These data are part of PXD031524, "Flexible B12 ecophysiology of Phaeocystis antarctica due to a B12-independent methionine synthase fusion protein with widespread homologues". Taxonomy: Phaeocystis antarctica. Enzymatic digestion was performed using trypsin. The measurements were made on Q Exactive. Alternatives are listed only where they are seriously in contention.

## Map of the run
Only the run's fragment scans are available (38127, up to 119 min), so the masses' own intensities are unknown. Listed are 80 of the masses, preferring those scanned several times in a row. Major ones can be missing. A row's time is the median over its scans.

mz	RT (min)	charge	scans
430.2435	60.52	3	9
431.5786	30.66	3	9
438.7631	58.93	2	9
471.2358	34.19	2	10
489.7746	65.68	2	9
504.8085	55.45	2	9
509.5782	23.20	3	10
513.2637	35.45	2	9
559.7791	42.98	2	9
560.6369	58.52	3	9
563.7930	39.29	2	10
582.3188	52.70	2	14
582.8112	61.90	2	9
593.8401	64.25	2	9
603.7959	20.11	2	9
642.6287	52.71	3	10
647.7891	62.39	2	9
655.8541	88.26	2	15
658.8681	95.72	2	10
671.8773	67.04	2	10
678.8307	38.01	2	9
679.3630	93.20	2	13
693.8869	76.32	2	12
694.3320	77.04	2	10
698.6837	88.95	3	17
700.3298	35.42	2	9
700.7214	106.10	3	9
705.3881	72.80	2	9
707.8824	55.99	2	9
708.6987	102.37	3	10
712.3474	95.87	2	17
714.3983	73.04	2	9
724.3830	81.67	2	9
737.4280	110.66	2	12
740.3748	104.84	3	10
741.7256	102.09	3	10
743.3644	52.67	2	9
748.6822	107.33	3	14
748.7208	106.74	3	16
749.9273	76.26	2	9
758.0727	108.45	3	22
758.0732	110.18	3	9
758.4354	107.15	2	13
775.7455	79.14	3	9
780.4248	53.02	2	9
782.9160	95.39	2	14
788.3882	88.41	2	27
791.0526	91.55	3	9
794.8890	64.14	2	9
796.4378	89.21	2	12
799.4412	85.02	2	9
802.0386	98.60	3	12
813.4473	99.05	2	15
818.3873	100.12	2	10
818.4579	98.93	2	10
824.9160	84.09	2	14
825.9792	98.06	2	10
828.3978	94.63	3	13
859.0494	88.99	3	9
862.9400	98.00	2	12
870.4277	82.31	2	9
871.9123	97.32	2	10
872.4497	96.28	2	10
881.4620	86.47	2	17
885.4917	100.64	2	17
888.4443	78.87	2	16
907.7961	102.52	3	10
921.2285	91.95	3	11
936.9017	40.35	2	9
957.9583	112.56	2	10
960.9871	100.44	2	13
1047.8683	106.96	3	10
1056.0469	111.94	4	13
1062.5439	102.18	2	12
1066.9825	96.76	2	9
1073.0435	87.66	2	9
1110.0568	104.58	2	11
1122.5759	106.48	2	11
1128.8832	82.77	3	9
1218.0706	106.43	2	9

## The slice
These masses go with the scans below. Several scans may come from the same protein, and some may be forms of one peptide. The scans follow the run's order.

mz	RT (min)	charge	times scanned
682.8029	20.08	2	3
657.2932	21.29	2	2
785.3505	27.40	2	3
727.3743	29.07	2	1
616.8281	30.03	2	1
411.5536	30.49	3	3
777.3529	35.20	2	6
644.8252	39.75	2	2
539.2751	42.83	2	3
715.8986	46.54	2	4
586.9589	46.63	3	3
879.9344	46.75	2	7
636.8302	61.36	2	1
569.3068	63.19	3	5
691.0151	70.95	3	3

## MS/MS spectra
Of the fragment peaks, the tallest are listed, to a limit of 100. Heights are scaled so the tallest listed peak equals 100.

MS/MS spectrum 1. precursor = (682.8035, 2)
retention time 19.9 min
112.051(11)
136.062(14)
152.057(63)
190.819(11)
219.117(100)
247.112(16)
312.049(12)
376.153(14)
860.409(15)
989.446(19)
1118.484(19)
Hits:
1) M[+15.9949]VEEAEANAAADK (90%)
From: Chaperone protein DnaK (dnaK, G9FI63)
Interpreted peaks: y9+ at 860.41 | y10+ at 989.45 | y11+ at 1118.48 | b2+ at 247.11 | b3+ at 376.15 | a2+ at 219.12

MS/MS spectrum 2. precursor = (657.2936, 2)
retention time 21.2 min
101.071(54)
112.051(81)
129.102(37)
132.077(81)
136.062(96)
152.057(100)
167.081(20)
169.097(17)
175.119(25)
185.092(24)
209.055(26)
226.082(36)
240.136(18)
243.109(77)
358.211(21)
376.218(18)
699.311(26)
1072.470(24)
Hits:
1) NQADSVC[+57.0215]YQTK (90%)
From: Chaperone protein DnaK (dnaK, G9FI63)
Interpreted peaks: y3+ at 376.22 | y5+ at 699.31 | b2+ at 243.11 | y1-H2O+ at 129.10 | y3-H2O+ at 358.21 | b2-NH3+ at 226.08 | imm(Q) at 101.07

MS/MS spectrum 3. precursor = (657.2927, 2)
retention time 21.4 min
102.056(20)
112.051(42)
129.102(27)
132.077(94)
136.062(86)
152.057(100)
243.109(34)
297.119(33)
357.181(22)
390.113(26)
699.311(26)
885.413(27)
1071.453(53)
Hits:
1) NQADSVC[+57.0215]YQTK (90%)
From: Chaperone protein DnaK (dnaK, G9FI63)
Interpreted peaks: y5+ at 699.31 | y7+ at 885.41 | b2+ at 243.11 | y1-H2O+ at 129.10 | b3-NH3+ at 297.12

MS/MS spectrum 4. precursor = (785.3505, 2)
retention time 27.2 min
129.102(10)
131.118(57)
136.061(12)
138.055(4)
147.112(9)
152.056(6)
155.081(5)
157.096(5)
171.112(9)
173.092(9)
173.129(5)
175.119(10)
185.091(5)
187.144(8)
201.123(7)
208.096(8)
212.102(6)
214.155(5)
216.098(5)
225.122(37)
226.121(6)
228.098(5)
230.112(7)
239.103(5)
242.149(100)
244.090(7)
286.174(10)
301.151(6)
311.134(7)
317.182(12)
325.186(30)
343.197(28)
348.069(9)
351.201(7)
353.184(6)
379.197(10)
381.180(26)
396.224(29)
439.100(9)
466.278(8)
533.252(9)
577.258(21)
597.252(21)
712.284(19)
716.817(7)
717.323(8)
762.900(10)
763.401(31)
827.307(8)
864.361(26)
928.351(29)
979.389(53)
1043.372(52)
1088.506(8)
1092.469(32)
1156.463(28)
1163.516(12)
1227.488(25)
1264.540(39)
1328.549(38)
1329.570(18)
Hits:
1) LQTAIDTDDTDSM[+15.9949]K (99%)
From: Chaperone protein DnaK (dnaK, G9FI63)
Interpreted peaks: y1+ at 147.11 | y3+ at 381.18 | y5+ at 597.25 | y6+ at 712.28 | y7+ at 827.31 | y8+ at 928.35 | y9+ at 1043.37 | y10+ at 1156.46 | y11+ at 1227.49 | y12+ at 1328.55 | b2+ at 242.15 | b3+ at 343.20 | y1-H2O+ at 129.10 | y3-CH4SO+ at 317.18 | y5-CH4SO+ at 533.25 | y8-CH4SO+ at 864.36 | y9-CH4SO+ at 979.39 | y10-CH4SO+ at 1092.47 | b2-NH3+ at 225.12 | b3-H2O+ at 325.19 | b4-H2O+ at 396.22 | a2+ at 214.16 | int(TA-H2O) at 155.08 | int(TA) at 173.09 | int(QT-H2O) at 212.10 | int(QT) at 230.11 | int(TAI) at 286.17 | int(QTA) at 301.15

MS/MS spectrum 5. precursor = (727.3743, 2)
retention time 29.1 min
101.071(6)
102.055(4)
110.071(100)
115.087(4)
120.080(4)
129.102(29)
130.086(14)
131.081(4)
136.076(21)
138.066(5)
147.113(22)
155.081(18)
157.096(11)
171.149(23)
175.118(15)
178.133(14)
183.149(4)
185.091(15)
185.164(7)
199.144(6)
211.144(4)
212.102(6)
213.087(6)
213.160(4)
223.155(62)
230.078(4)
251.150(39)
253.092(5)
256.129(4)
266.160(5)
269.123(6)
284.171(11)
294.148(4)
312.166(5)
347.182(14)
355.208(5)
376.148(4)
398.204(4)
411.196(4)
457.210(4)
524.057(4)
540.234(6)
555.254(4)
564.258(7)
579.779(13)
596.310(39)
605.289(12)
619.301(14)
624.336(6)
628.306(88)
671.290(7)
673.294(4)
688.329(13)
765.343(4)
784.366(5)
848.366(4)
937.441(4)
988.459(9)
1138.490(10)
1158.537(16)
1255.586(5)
Hits: unknown

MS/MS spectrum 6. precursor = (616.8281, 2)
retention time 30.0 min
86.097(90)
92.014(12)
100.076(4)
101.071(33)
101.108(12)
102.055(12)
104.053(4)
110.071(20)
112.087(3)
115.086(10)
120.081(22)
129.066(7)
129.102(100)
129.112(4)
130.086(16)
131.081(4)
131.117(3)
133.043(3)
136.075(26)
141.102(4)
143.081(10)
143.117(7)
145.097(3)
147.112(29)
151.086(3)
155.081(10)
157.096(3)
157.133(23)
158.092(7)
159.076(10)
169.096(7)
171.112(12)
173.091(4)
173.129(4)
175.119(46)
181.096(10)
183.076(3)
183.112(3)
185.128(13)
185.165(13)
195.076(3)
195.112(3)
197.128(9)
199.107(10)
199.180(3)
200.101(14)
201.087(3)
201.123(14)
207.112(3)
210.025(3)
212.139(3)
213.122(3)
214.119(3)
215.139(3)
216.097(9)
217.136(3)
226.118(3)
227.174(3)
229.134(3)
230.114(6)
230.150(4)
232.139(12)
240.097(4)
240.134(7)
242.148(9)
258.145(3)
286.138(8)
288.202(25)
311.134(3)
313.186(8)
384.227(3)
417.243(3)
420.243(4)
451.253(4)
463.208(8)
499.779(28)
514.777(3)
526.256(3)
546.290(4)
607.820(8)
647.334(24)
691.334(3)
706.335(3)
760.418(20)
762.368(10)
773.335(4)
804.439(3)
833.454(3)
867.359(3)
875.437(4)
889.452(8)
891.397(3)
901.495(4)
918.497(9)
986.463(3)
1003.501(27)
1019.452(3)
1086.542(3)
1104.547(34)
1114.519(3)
Hits:
1) KTNEITEELR (99%)
From: Chaperone protein DnaK (dnaK, G9FI63)
Interpreted peaks: y1+ at 175.12 | y2+ at 288.20 | y3+ at 417.24 | y4+ at 546.29 | y5+ at 647.33 | y6+ at 760.42 | y7+ at 889.45 | y8+ at 1003.50 | y9+ at 1104.55 | b2+ at 230.15 | y1-NH3+ at 158.09 | y9-H2O+ at 1086.54 | b2-H2O+ at 212.14 | b2-NH3+ at 213.12 | a1+ at 101.11 | parent-H2O++ at 607.82 | imm(L/I) at 86.10 | imm(E) at 102.06 | imm(R-NH3) at 112.09 | imm(R) at 129.11

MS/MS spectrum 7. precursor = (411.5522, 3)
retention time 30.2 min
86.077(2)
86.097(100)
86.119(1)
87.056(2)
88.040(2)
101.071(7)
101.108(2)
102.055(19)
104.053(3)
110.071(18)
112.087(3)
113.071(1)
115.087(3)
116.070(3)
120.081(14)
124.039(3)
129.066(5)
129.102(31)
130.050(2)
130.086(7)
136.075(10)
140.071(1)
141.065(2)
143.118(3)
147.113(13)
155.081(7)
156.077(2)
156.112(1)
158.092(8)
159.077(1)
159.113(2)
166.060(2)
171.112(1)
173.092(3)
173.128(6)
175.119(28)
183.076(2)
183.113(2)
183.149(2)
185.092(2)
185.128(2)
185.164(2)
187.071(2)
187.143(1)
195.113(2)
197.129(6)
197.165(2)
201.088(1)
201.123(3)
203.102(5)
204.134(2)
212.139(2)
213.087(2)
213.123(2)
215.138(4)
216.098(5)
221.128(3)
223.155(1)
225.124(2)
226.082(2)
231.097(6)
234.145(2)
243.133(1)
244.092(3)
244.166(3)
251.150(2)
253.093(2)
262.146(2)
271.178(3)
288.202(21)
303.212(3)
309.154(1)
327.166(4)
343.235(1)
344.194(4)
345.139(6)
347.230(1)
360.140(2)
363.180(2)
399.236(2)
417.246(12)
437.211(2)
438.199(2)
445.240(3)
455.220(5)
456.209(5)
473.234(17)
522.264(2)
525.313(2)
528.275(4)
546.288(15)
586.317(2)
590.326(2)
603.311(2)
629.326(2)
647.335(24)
Same neutral mass as scan 6, in a different charge state and at about the same time. The peaks in common include scan 6's y1+, y2+, y3+, y4+ and y5+.
Hits:
1) KTNEITEELR (99%)
From: Chaperone protein DnaK (dnaK, G9FI63)
Interpreted peaks: y1+ at 175.12 | y2+ at 288.20 | y3+ at 417.25 | y4+ at 546.29 | y5+ at 647.34 | b3+ at 344.19 | b4+ at 473.23 | b5+ at 586.32 | y1-NH3+ at 158.09 | y2-NH3+ at 271.18 | y3-H2O+ at 399.24 | y4-H2O+ at 528.28 | y5-H2O+ at 629.33 | b2-H2O+ at 212.14 | b2-NH3+ at 213.12 | b3-NH3+ at 327.17 | b4-H2O+ at 455.22 | b4-NH3+ at 456.21 | a1+ at 101.11 | a4+ at 445.24 | int(IT-CO) at 187.14 | int(IT-H2O) at 197.13 | int(TE-CO) at 203.10 | int(TE-H2O) at 213.09 | int(IT) at 215.14 | int(TN) at 216.10 | int(EI-H2O) at 225.12 | int(NE-H2O) at 226.08 | int(TE) at 231.10 | int(EI) at 243.13 | int(NE) at 244.09 | int(TNE) at 345.14 | int(TEE) at 360.14 | imm(L/I) at 86.10 | imm(N) at 87.06 | imm(E) at 102.06 | imm(R-NH3) at 112.09

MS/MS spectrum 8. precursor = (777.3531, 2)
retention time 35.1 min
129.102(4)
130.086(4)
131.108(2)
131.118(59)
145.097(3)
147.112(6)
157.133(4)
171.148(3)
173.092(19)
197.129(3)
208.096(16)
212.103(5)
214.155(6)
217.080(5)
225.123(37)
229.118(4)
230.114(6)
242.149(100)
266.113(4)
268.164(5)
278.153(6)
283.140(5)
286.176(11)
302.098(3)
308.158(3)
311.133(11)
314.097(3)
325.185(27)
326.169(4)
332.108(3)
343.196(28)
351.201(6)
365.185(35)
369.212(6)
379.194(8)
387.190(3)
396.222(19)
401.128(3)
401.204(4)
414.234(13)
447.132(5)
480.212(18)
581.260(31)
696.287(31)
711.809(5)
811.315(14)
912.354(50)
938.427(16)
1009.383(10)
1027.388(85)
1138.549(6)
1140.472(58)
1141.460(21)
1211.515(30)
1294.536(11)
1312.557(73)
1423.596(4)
Compared with scan 4, this peptide measures about 15.99 Da lighter. Shared peaks include that scan's b2+, b3+ and y1+. Moved by the same mass: scan 4's y3+ to 365.19, y5+ to 581.26, y6+ to 696.29, y7+ to 811.32, y8+ to 912.35.
Hits:
1) LQTAIDTDDTDSMK (99%)
From: Chaperone protein DnaK (dnaK, G9FI63)
Interpreted peaks: y1+ at 147.11 | y2+ at 278.15 | y3+ at 365.19 | y4+ at 480.21 | y5+ at 581.26 | y6+ at 696.29 | y7+ at 811.32 | y8+ at 912.35 | y9+ at 1027.39 | y10+ at 1140.47 | y11+ at 1211.52 | y12+ at 1312.56 | b2+ at 242.15 | b3+ at 343.20 | b4+ at 414.23 | y1-H2O+ at 129.10 | y1-NH3+ at 130.09 | y9-H2O+ at 1009.38 | y12-H2O+ at 1294.54 | y13-NH3+ at 1423.60 | y13-H2O++ at 711.81 | b2-NH3+ at 225.12 | b3-H2O+ at 325.19 | b3-NH3+ at 326.17 | b4-H2O+ at 396.22 | a2+ at 214.16 | int(TA-CO) at 145.10 | int(TA) at 173.09 | int(QT-H2O) at 212.10 | int(DT) at 217.08 | int(ID) at 229.12 | int(QT) at 230.11 | int(TAI-H2O) at 268.16 | int(TAI) at 286.18 | int(DTD-H2O) at 314.10 | int(DTD) at 332.11 | int(TAID) at 401.20

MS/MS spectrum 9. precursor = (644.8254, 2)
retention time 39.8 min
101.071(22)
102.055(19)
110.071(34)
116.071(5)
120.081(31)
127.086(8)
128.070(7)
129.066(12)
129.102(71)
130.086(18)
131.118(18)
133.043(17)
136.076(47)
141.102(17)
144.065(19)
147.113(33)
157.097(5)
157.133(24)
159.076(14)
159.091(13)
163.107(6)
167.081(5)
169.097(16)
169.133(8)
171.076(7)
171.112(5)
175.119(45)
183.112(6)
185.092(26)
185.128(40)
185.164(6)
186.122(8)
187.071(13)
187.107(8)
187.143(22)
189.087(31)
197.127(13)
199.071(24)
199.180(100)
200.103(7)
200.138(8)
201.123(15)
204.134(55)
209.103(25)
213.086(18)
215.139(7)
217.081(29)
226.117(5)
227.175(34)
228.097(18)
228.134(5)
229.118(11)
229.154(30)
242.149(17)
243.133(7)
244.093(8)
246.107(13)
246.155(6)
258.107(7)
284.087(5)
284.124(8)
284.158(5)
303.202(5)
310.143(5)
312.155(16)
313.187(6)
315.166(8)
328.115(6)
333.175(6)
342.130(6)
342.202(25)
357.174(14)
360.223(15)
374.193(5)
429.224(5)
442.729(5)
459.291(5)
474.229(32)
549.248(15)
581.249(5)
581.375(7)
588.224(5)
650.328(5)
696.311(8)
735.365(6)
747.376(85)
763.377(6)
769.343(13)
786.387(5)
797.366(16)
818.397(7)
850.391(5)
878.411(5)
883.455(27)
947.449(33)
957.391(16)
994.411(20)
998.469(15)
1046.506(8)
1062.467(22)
Hits:
1) LLDPDEM[+15.9949]VGVGK (99%)
From: Calponin-homology (CH) domain-containing protein (PANT1444_LOCUS19123, A0A7S0I0Z6)
Interpreted peaks: y1+ at 147.11 | y2+ at 204.13 | y3+ at 303.20 | y4+ at 360.22 | y5+ at 459.29 | y7+ at 735.37 | y8+ at 850.39 | y9+ at 947.45 | y9++ at 474.23 | y10+ at 1062.47 | b2+ at 227.18 | b3+ at 342.20 | y1-H2O+ at 129.10 | y1-NH3+ at 130.09 | y2-H2O+ at 186.12 | y2-NH3+ at 187.11 | y9-CH4SO+ at 883.46 | a2+ at 199.18 | int(VGVG) at 313.19 | int(DPD) at 328.12 | int(PDE) at 342.13 | imm(E) at 102.06

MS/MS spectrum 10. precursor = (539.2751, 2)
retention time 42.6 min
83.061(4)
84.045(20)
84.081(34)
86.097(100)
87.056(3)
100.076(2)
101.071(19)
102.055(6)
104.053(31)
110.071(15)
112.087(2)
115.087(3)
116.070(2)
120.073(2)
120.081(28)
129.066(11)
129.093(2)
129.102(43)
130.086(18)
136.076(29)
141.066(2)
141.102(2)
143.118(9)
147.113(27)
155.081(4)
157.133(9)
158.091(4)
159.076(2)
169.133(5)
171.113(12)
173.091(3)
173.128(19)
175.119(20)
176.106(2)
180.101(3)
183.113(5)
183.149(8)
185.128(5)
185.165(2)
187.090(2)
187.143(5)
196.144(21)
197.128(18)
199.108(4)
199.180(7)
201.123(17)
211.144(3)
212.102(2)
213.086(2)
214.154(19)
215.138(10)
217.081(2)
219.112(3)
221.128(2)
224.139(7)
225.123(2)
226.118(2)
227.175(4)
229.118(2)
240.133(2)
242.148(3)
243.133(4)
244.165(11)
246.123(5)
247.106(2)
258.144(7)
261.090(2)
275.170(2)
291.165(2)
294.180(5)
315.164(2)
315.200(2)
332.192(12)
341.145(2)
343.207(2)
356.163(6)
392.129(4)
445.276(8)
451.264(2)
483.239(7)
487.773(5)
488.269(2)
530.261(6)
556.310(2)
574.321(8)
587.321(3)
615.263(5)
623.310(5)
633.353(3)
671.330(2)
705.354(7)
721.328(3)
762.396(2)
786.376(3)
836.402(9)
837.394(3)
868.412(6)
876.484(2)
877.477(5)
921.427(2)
Hits:
1) QIMMEIGQK (99%)
From: Chaperone protein DnaK (dnaK, G9FI63)
Interpreted peaks: y1+ at 147.11 | y2+ at 275.17 | y3+ at 332.19 | y4+ at 445.28 | y5+ at 574.32 | y6+ at 705.35 | y7+ at 836.40 | b2+ at 242.15 | y1-H2O+ at 129.10 | y1-NH3+ at 130.09 | y2-NH3+ at 258.14 | y3-NH3+ at 315.16 | y5-H2O+ at 556.31 | b2-H2O+ at 224.14 | b2-NH3+ at 225.12 | b3-NH3+ at 356.16 | b5-H2O+ at 615.26 | a1+ at 101.07 | a2+ at 214.15 | parent-H2O++ at 530.26 | int(MME) at 392.13 | imm(E-H2O) at 84.05 | imm(K-NH3) at 84.08 | imm(L/I) at 86.10 | imm(E) at 102.06 | imm(M) at 104.05

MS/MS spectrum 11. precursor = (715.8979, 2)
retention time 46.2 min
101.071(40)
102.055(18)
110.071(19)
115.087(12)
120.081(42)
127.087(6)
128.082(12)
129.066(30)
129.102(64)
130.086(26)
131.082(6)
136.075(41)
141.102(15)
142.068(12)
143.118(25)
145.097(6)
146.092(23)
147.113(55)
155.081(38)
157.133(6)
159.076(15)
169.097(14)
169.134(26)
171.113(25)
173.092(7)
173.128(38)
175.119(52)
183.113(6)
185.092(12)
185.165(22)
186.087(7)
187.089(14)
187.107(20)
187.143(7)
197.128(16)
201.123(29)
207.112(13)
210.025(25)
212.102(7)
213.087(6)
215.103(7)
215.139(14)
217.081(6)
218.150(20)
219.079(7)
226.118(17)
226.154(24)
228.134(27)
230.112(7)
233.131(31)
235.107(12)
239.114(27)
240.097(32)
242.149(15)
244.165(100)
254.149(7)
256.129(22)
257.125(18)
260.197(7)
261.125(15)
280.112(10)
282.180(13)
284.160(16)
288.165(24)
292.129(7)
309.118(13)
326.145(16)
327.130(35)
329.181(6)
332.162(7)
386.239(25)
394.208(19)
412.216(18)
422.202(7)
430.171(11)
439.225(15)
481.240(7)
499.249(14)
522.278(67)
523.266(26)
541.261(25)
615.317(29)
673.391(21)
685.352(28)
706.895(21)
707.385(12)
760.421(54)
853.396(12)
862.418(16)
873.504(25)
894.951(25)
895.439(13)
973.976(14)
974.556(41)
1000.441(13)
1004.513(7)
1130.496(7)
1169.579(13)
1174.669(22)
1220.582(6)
Hits:
1) QQSITISGASTLPK (99%)
From: Chaperone protein DnaK (dnaK, G9FI63)
Interpreted peaks: y1+ at 147.11 | y2+ at 244.17 | y7+ at 673.39 | y8+ at 760.42 | y9+ at 873.50 | y10+ at 974.56 | y12+ at 1174.67 | b2+ at 257.13 | y1-H2O+ at 129.10 | y1-NH3+ at 130.09 | y2-H2O+ at 226.15 | b2-H2O+ at 239.11 | b2-NH3+ at 240.10 | b3-H2O+ at 326.15 | b3-NH3+ at 327.13 | b5-NH3+ at 541.26 | a1+ at 101.07 | parent-H2O++ at 706.90 | parent-NH3++ at 707.39 | int(QSI) at 329.18

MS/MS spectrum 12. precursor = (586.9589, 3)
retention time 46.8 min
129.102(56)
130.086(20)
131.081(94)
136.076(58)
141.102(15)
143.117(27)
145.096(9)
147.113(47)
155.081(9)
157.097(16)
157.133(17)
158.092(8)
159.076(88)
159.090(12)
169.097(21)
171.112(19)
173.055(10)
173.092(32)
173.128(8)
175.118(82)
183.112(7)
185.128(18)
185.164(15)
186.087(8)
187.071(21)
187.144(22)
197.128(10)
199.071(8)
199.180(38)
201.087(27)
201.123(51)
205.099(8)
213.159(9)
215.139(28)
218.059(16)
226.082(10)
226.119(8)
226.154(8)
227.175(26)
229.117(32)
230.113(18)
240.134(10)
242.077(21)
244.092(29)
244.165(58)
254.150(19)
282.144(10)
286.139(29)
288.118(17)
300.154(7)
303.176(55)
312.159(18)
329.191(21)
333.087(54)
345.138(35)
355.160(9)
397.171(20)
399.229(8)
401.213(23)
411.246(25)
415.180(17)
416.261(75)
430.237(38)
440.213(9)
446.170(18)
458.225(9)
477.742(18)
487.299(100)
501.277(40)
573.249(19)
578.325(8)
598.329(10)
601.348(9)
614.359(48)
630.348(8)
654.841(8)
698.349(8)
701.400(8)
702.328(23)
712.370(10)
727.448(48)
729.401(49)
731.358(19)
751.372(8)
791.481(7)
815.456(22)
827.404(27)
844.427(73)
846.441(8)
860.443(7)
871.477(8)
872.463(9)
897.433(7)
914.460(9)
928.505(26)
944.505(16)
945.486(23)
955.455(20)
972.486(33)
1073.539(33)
Hits:
1) SAEGIDLTQDNQALQR (99%)
From: Chaperone protein DnaK (dnaK, G9FI63)
Interpreted peaks: y1+ at 175.12 | y2+ at 303.18 | y3+ at 416.26 | y4+ at 487.30 | y6+ at 729.40 | y7+ at 844.43 | y8+ at 972.49 | y9+ at 1073.54 | b2+ at 159.08 | b3+ at 288.12 | b4+ at 345.14 | b5+ at 458.23 | b6+ at 573.25 | y1-NH3+ at 158.09 | y3-NH3+ at 399.23 | y5-NH3+ at 598.33 | y6-NH3+ at 712.37 | y7-NH3+ at 827.40 | y8-NH3+ at 955.46 | y8-H2O++ at 477.74 | b5-H2O+ at 440.21 | b9-H2O+ at 897.43 | a2+ at 131.08 | int(EGI-H2O) at 282.14 | int(GID) at 286.14 | int(EGI) at 300.15 | int(EGID) at 415.18

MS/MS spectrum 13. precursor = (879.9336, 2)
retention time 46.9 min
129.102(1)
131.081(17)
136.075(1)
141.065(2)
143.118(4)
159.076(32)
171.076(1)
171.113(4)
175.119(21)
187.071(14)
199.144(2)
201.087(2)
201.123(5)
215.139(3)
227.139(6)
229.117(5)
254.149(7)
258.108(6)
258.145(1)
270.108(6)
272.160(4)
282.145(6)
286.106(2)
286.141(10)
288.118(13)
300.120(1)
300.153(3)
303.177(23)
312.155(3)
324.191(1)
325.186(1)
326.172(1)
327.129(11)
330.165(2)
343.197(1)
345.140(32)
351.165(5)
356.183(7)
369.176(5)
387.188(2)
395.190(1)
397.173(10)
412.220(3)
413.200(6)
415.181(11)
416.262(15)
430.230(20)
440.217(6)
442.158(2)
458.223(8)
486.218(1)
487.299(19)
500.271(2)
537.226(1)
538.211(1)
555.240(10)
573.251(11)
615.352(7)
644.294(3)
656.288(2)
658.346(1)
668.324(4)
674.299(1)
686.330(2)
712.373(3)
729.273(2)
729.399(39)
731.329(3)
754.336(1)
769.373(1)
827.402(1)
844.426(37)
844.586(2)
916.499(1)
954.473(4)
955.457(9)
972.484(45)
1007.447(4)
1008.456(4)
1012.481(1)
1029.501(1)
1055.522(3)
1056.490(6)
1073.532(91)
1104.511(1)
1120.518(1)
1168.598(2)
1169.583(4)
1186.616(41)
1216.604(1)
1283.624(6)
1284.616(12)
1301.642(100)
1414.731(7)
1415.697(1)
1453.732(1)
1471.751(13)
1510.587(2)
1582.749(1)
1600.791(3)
Same neutral mass as scan 12, at another charge and at about the same time. Recurring here: that scan's y1+, y2+, y3+, y4+, y6+, y7+, y8+ and y9+.
Hits:
1) SAEGIDLTQDNQALQR (99%)
From: Chaperone protein DnaK (dnaK, G9FI63)
Interpreted peaks: y1+ at 175.12 | y2+ at 303.18 | y3+ at 416.26 | y4+ at 487.30 | y5+ at 615.35 | y6+ at 729.40 | y7+ at 844.43 | y8+ at 972.48 | y9+ at 1073.53 | y10+ at 1186.62 | y11+ at 1301.64 | y12+ at 1414.73 | y13+ at 1471.75 | y14+ at 1600.79 | b2+ at 159.08 | b3+ at 288.12 | b4+ at 345.14 | b5+ at 458.22 | b6+ at 573.25 | b7+ at 686.33 | y6-NH3+ at 712.37 | y7-NH3+ at 827.40 | y8-H2O+ at 954.47 | y8-NH3+ at 955.46 | y9-H2O+ at 1055.52 | y10-H2O+ at 1168.60 | y10-NH3+ at 1169.58 | y11-H2O+ at 1283.62 | y11-NH3+ at 1284.62 | y13-H2O+ at 1453.73 | b2-H2O+ at 141.07 | b3-H2O+ at 270.11 | b4-H2O+ at 327.13 | b5-H2O+ at 440.22 | b6-H2O+ at 555.24 | b7-H2O+ at 668.32 | b8-H2O+ at 769.37 | a2+ at 131.08 | a5+ at 430.23 | int(GI-CO) at 143.12 | int(GI) at 171.11 | int(EG) at 187.07 | int(AE) at 201.09 | int(ID-CO) at 201.12 | int(LT) at 215.14 | int(ID) at 229.12 | int(AEG) at 258.11 | int(EGI-H2O) at 282.15 | int(GID) at 286.14 | int(EGI) at 300.15 | int(DLT-H2O) at 312.16 | int(LTQ-H2O) at 325.19 | int(DLT) at 330.17 | int(LTQ) at 343.20 | int(EGID) at 415.18

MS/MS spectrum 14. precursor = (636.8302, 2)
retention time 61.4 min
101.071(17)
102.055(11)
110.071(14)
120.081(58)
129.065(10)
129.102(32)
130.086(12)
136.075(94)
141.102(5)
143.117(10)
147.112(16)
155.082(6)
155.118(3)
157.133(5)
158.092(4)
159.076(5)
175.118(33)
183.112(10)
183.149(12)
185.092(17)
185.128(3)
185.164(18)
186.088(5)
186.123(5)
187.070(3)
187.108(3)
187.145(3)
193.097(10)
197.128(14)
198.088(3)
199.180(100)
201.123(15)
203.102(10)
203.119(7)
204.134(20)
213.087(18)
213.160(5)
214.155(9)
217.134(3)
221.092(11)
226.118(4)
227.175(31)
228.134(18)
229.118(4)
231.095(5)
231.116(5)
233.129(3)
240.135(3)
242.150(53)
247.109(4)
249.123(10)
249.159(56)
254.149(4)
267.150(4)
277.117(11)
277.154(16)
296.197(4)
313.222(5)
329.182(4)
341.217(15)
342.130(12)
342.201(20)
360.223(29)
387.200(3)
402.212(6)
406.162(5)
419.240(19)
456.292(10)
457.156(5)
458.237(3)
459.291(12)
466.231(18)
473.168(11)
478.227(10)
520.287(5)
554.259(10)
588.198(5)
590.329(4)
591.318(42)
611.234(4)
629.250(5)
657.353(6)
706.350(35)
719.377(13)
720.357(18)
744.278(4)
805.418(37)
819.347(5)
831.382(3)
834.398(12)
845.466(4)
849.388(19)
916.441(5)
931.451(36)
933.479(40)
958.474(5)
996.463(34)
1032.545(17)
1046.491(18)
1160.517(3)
Against scan 9, the neutral mass is about 15.99 Da lighter. The peaks in common include that scan's b2+, b3+, y1+, y2+, y4+ and y5+. Moved by the same mass, divided by the ion's charge: that scan's y7+ to 719.38, y8+ to 834.40, y9+ to 931.45, y9++ to 466.23, y10+ to 1046.49.
Hits:
1) LLDPDEMVGVGK (99%)
From: Calponin-homology (CH) domain-containing protein (PANT1444_LOCUS19123, A0A7S0I0Z6)
Interpreted peaks: y1+ at 147.11 | y2+ at 204.13 | y4+ at 360.22 | y5+ at 459.29 | y6+ at 590.33 | y7+ at 719.38 | y8+ at 834.40 | y9+ at 931.45 | y9++ at 466.23 | y10+ at 1046.49 | b2+ at 227.18 | b3+ at 342.20 | y1-H2O+ at 129.10 | y1-NH3+ at 130.09 | y2-H2O+ at 186.12 | y2-NH3+ at 187.11 | a2+ at 199.18 | int(PDE) at 342.13 | int(DPDE) at 457.16 | int(PDEM) at 473.17 | imm(E) at 102.06

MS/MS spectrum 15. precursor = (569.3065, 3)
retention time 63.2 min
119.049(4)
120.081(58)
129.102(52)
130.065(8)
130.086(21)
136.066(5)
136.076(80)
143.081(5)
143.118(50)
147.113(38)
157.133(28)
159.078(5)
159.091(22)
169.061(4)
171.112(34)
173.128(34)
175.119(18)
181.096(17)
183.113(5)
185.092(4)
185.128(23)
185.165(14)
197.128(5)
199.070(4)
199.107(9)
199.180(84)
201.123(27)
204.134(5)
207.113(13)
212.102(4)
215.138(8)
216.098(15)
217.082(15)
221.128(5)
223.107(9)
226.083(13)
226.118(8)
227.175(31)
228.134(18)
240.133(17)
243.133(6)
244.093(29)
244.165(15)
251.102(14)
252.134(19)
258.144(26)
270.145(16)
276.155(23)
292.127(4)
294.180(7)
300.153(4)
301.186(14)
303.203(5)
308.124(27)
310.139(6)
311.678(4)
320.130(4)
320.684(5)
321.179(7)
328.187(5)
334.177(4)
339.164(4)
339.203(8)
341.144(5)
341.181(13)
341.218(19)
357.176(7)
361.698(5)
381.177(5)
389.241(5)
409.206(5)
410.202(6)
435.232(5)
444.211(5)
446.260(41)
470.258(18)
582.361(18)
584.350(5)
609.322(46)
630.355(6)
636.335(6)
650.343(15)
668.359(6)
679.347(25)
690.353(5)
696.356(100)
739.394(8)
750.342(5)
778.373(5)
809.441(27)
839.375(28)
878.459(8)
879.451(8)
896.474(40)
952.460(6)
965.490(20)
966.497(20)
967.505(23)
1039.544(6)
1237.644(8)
Hits:
1) IINEPTAASLSYGLEK (99%)
From: Chaperone protein DnaK (dnaK, G9FI63)
Interpreted peaks: y1+ at 147.11 | y2+ at 276.16 | y3+ at 389.24 | y4+ at 446.26 | y5+ at 609.32 | y6+ at 696.36 | y7+ at 809.44 | y8+ at 896.47 | y9+ at 967.51 | b2+ at 227.18 | b3+ at 341.22 | b4+ at 470.26 | b6+ at 668.36 | b7+ at 739.39 | y1-H2O+ at 129.10 | y1-NH3+ at 130.09 | y2-H2O+ at 258.14 | y8-H2O+ at 878.46 | b6-H2O+ at 650.34 | b9-H2O+ at 879.45 | a2+ at 199.18 | int(AA) at 143.08 | int(GL-CO) at 143.12 | int(AS) at 159.08 | int(GL) at 171.11 | int(SL-CO) at 173.13 | int(PT-H2O) at 181.10 | int(SL-H2O) at 183.11 | int(PT) at 199.11 | int(SL) at 201.12 | int(LE-CO) at 215.14 | int(NE-CO) at 216.10 | int(SY-CO) at 223.11 | int(NE-H2O) at 226.08 | int(IN) at 228.13 | int(LE) at 243.13 | int(NE) at 244.09 | int(SY) at 251.10 | int(PTA-H2O) at 252.13 | int(PTA) at 270.15 | int(GLE) at 300.15 | int(SYG) at 308.12 | int(YGL) at 334.18 | int(INE-H2O) at 339.16 | int(NEP) at 341.14 | int(PTAA) at 341.18 | int(INE) at 357.18 | imm(Y) at 136.08

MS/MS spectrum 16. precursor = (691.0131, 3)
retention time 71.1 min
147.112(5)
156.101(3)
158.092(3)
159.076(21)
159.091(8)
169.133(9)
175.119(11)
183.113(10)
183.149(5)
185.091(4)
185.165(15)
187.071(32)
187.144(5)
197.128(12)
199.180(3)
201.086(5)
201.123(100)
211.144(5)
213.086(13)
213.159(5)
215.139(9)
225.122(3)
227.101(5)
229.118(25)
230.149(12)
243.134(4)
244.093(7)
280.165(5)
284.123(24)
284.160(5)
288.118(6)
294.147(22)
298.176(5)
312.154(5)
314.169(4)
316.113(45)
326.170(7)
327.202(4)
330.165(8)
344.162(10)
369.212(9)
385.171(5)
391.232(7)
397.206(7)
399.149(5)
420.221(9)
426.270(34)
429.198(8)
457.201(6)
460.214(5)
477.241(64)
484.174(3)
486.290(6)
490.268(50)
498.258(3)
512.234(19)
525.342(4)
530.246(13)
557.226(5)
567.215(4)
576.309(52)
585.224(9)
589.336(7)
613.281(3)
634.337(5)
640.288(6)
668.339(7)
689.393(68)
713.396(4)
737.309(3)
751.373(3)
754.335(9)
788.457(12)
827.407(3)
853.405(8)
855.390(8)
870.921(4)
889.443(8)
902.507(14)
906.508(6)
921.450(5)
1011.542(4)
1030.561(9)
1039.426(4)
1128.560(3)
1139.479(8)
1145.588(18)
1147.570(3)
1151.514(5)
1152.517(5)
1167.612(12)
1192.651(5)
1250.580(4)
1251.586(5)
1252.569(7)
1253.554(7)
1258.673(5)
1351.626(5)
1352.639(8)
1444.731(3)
Hits:
1) DAELTPDAIDQNVLVGGSTR (99%)
From: Chaperone protein DnaK (dnaK, G9FI63)
Interpreted peaks: y1+ at 175.12 | y4+ at 420.22 | y5+ at 477.24 | y6+ at 576.31 | y7+ at 689.39 | y8+ at 788.46 | y9+ at 902.51 | y10+ at 1030.56 | y11+ at 1145.59 | y12+ at 1258.67 | y14+ at 1444.73 | b2+ at 187.07 | b3+ at 316.11 | b4+ at 429.20 | b5+ at 530.25 | y1-NH3+ at 158.09 | y5-NH3+ at 460.21 | y11-NH3+ at 1128.56 | b5-H2O+ at 512.23 | b11-H2O+ at 1151.51 | a2+ at 159.08 | a3+ at 288.12 | int(PDA) at 284.12 | int(AEL) at 314.17 | int(NVL) at 327.20 | int(TPDA) at 385.17 | int(PDAI) at 397.21 | int(NVLV) at 426.27 | int(DQNV) at 457.20 | int(PDAIDQ) at 640.29 | b11-H2O+ 13C at 1152.52

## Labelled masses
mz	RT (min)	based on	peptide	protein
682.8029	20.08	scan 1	M[+15.9949]VEEAEANAAADK	dnaK
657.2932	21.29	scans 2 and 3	NQADSVC[+57.0215]YQTK	dnaK
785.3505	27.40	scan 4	LQTAIDTDDTDSM[+15.9949]K	dnaK
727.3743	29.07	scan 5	no label	-
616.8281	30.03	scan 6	KTNEITEELR	dnaK
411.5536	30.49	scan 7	KTNEITEELR	dnaK
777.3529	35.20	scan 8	LQTAIDTDDTDSMK	dnaK
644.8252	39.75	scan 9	LLDPDEM[+15.9949]VGVGK	Calponin-homology (CH) domain-containing protein (A0A7S0I0Z6)
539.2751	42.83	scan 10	QIMMEIGQK	dnaK
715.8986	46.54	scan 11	QQSITISGASTLPK	dnaK
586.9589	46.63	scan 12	SAEGIDLTQDNQALQR	dnaK
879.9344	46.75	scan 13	SAEGIDLTQDNQALQR	dnaK
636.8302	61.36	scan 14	LLDPDEMVGVGK	Calponin-homology (CH) domain-containing protein (A0A7S0I0Z6)
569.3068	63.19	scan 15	IINEPTAASLSYGLEK	dnaK
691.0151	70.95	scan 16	DAELTPDAIDQNVLVGGSTR	dnaK

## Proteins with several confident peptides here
- Scans 1, 2, 3, 4, 6, 7, 8, 10, 11, 12, 13, 15 and 16: 9 peptides of Chaperone protein DnaK (dnaK, G9FI63). These scans cover residues 76-85, 167-182, 240-255, 320-339, 490-503, 509-521, 531-541, 566-579 and 587-595 of its 621 residues.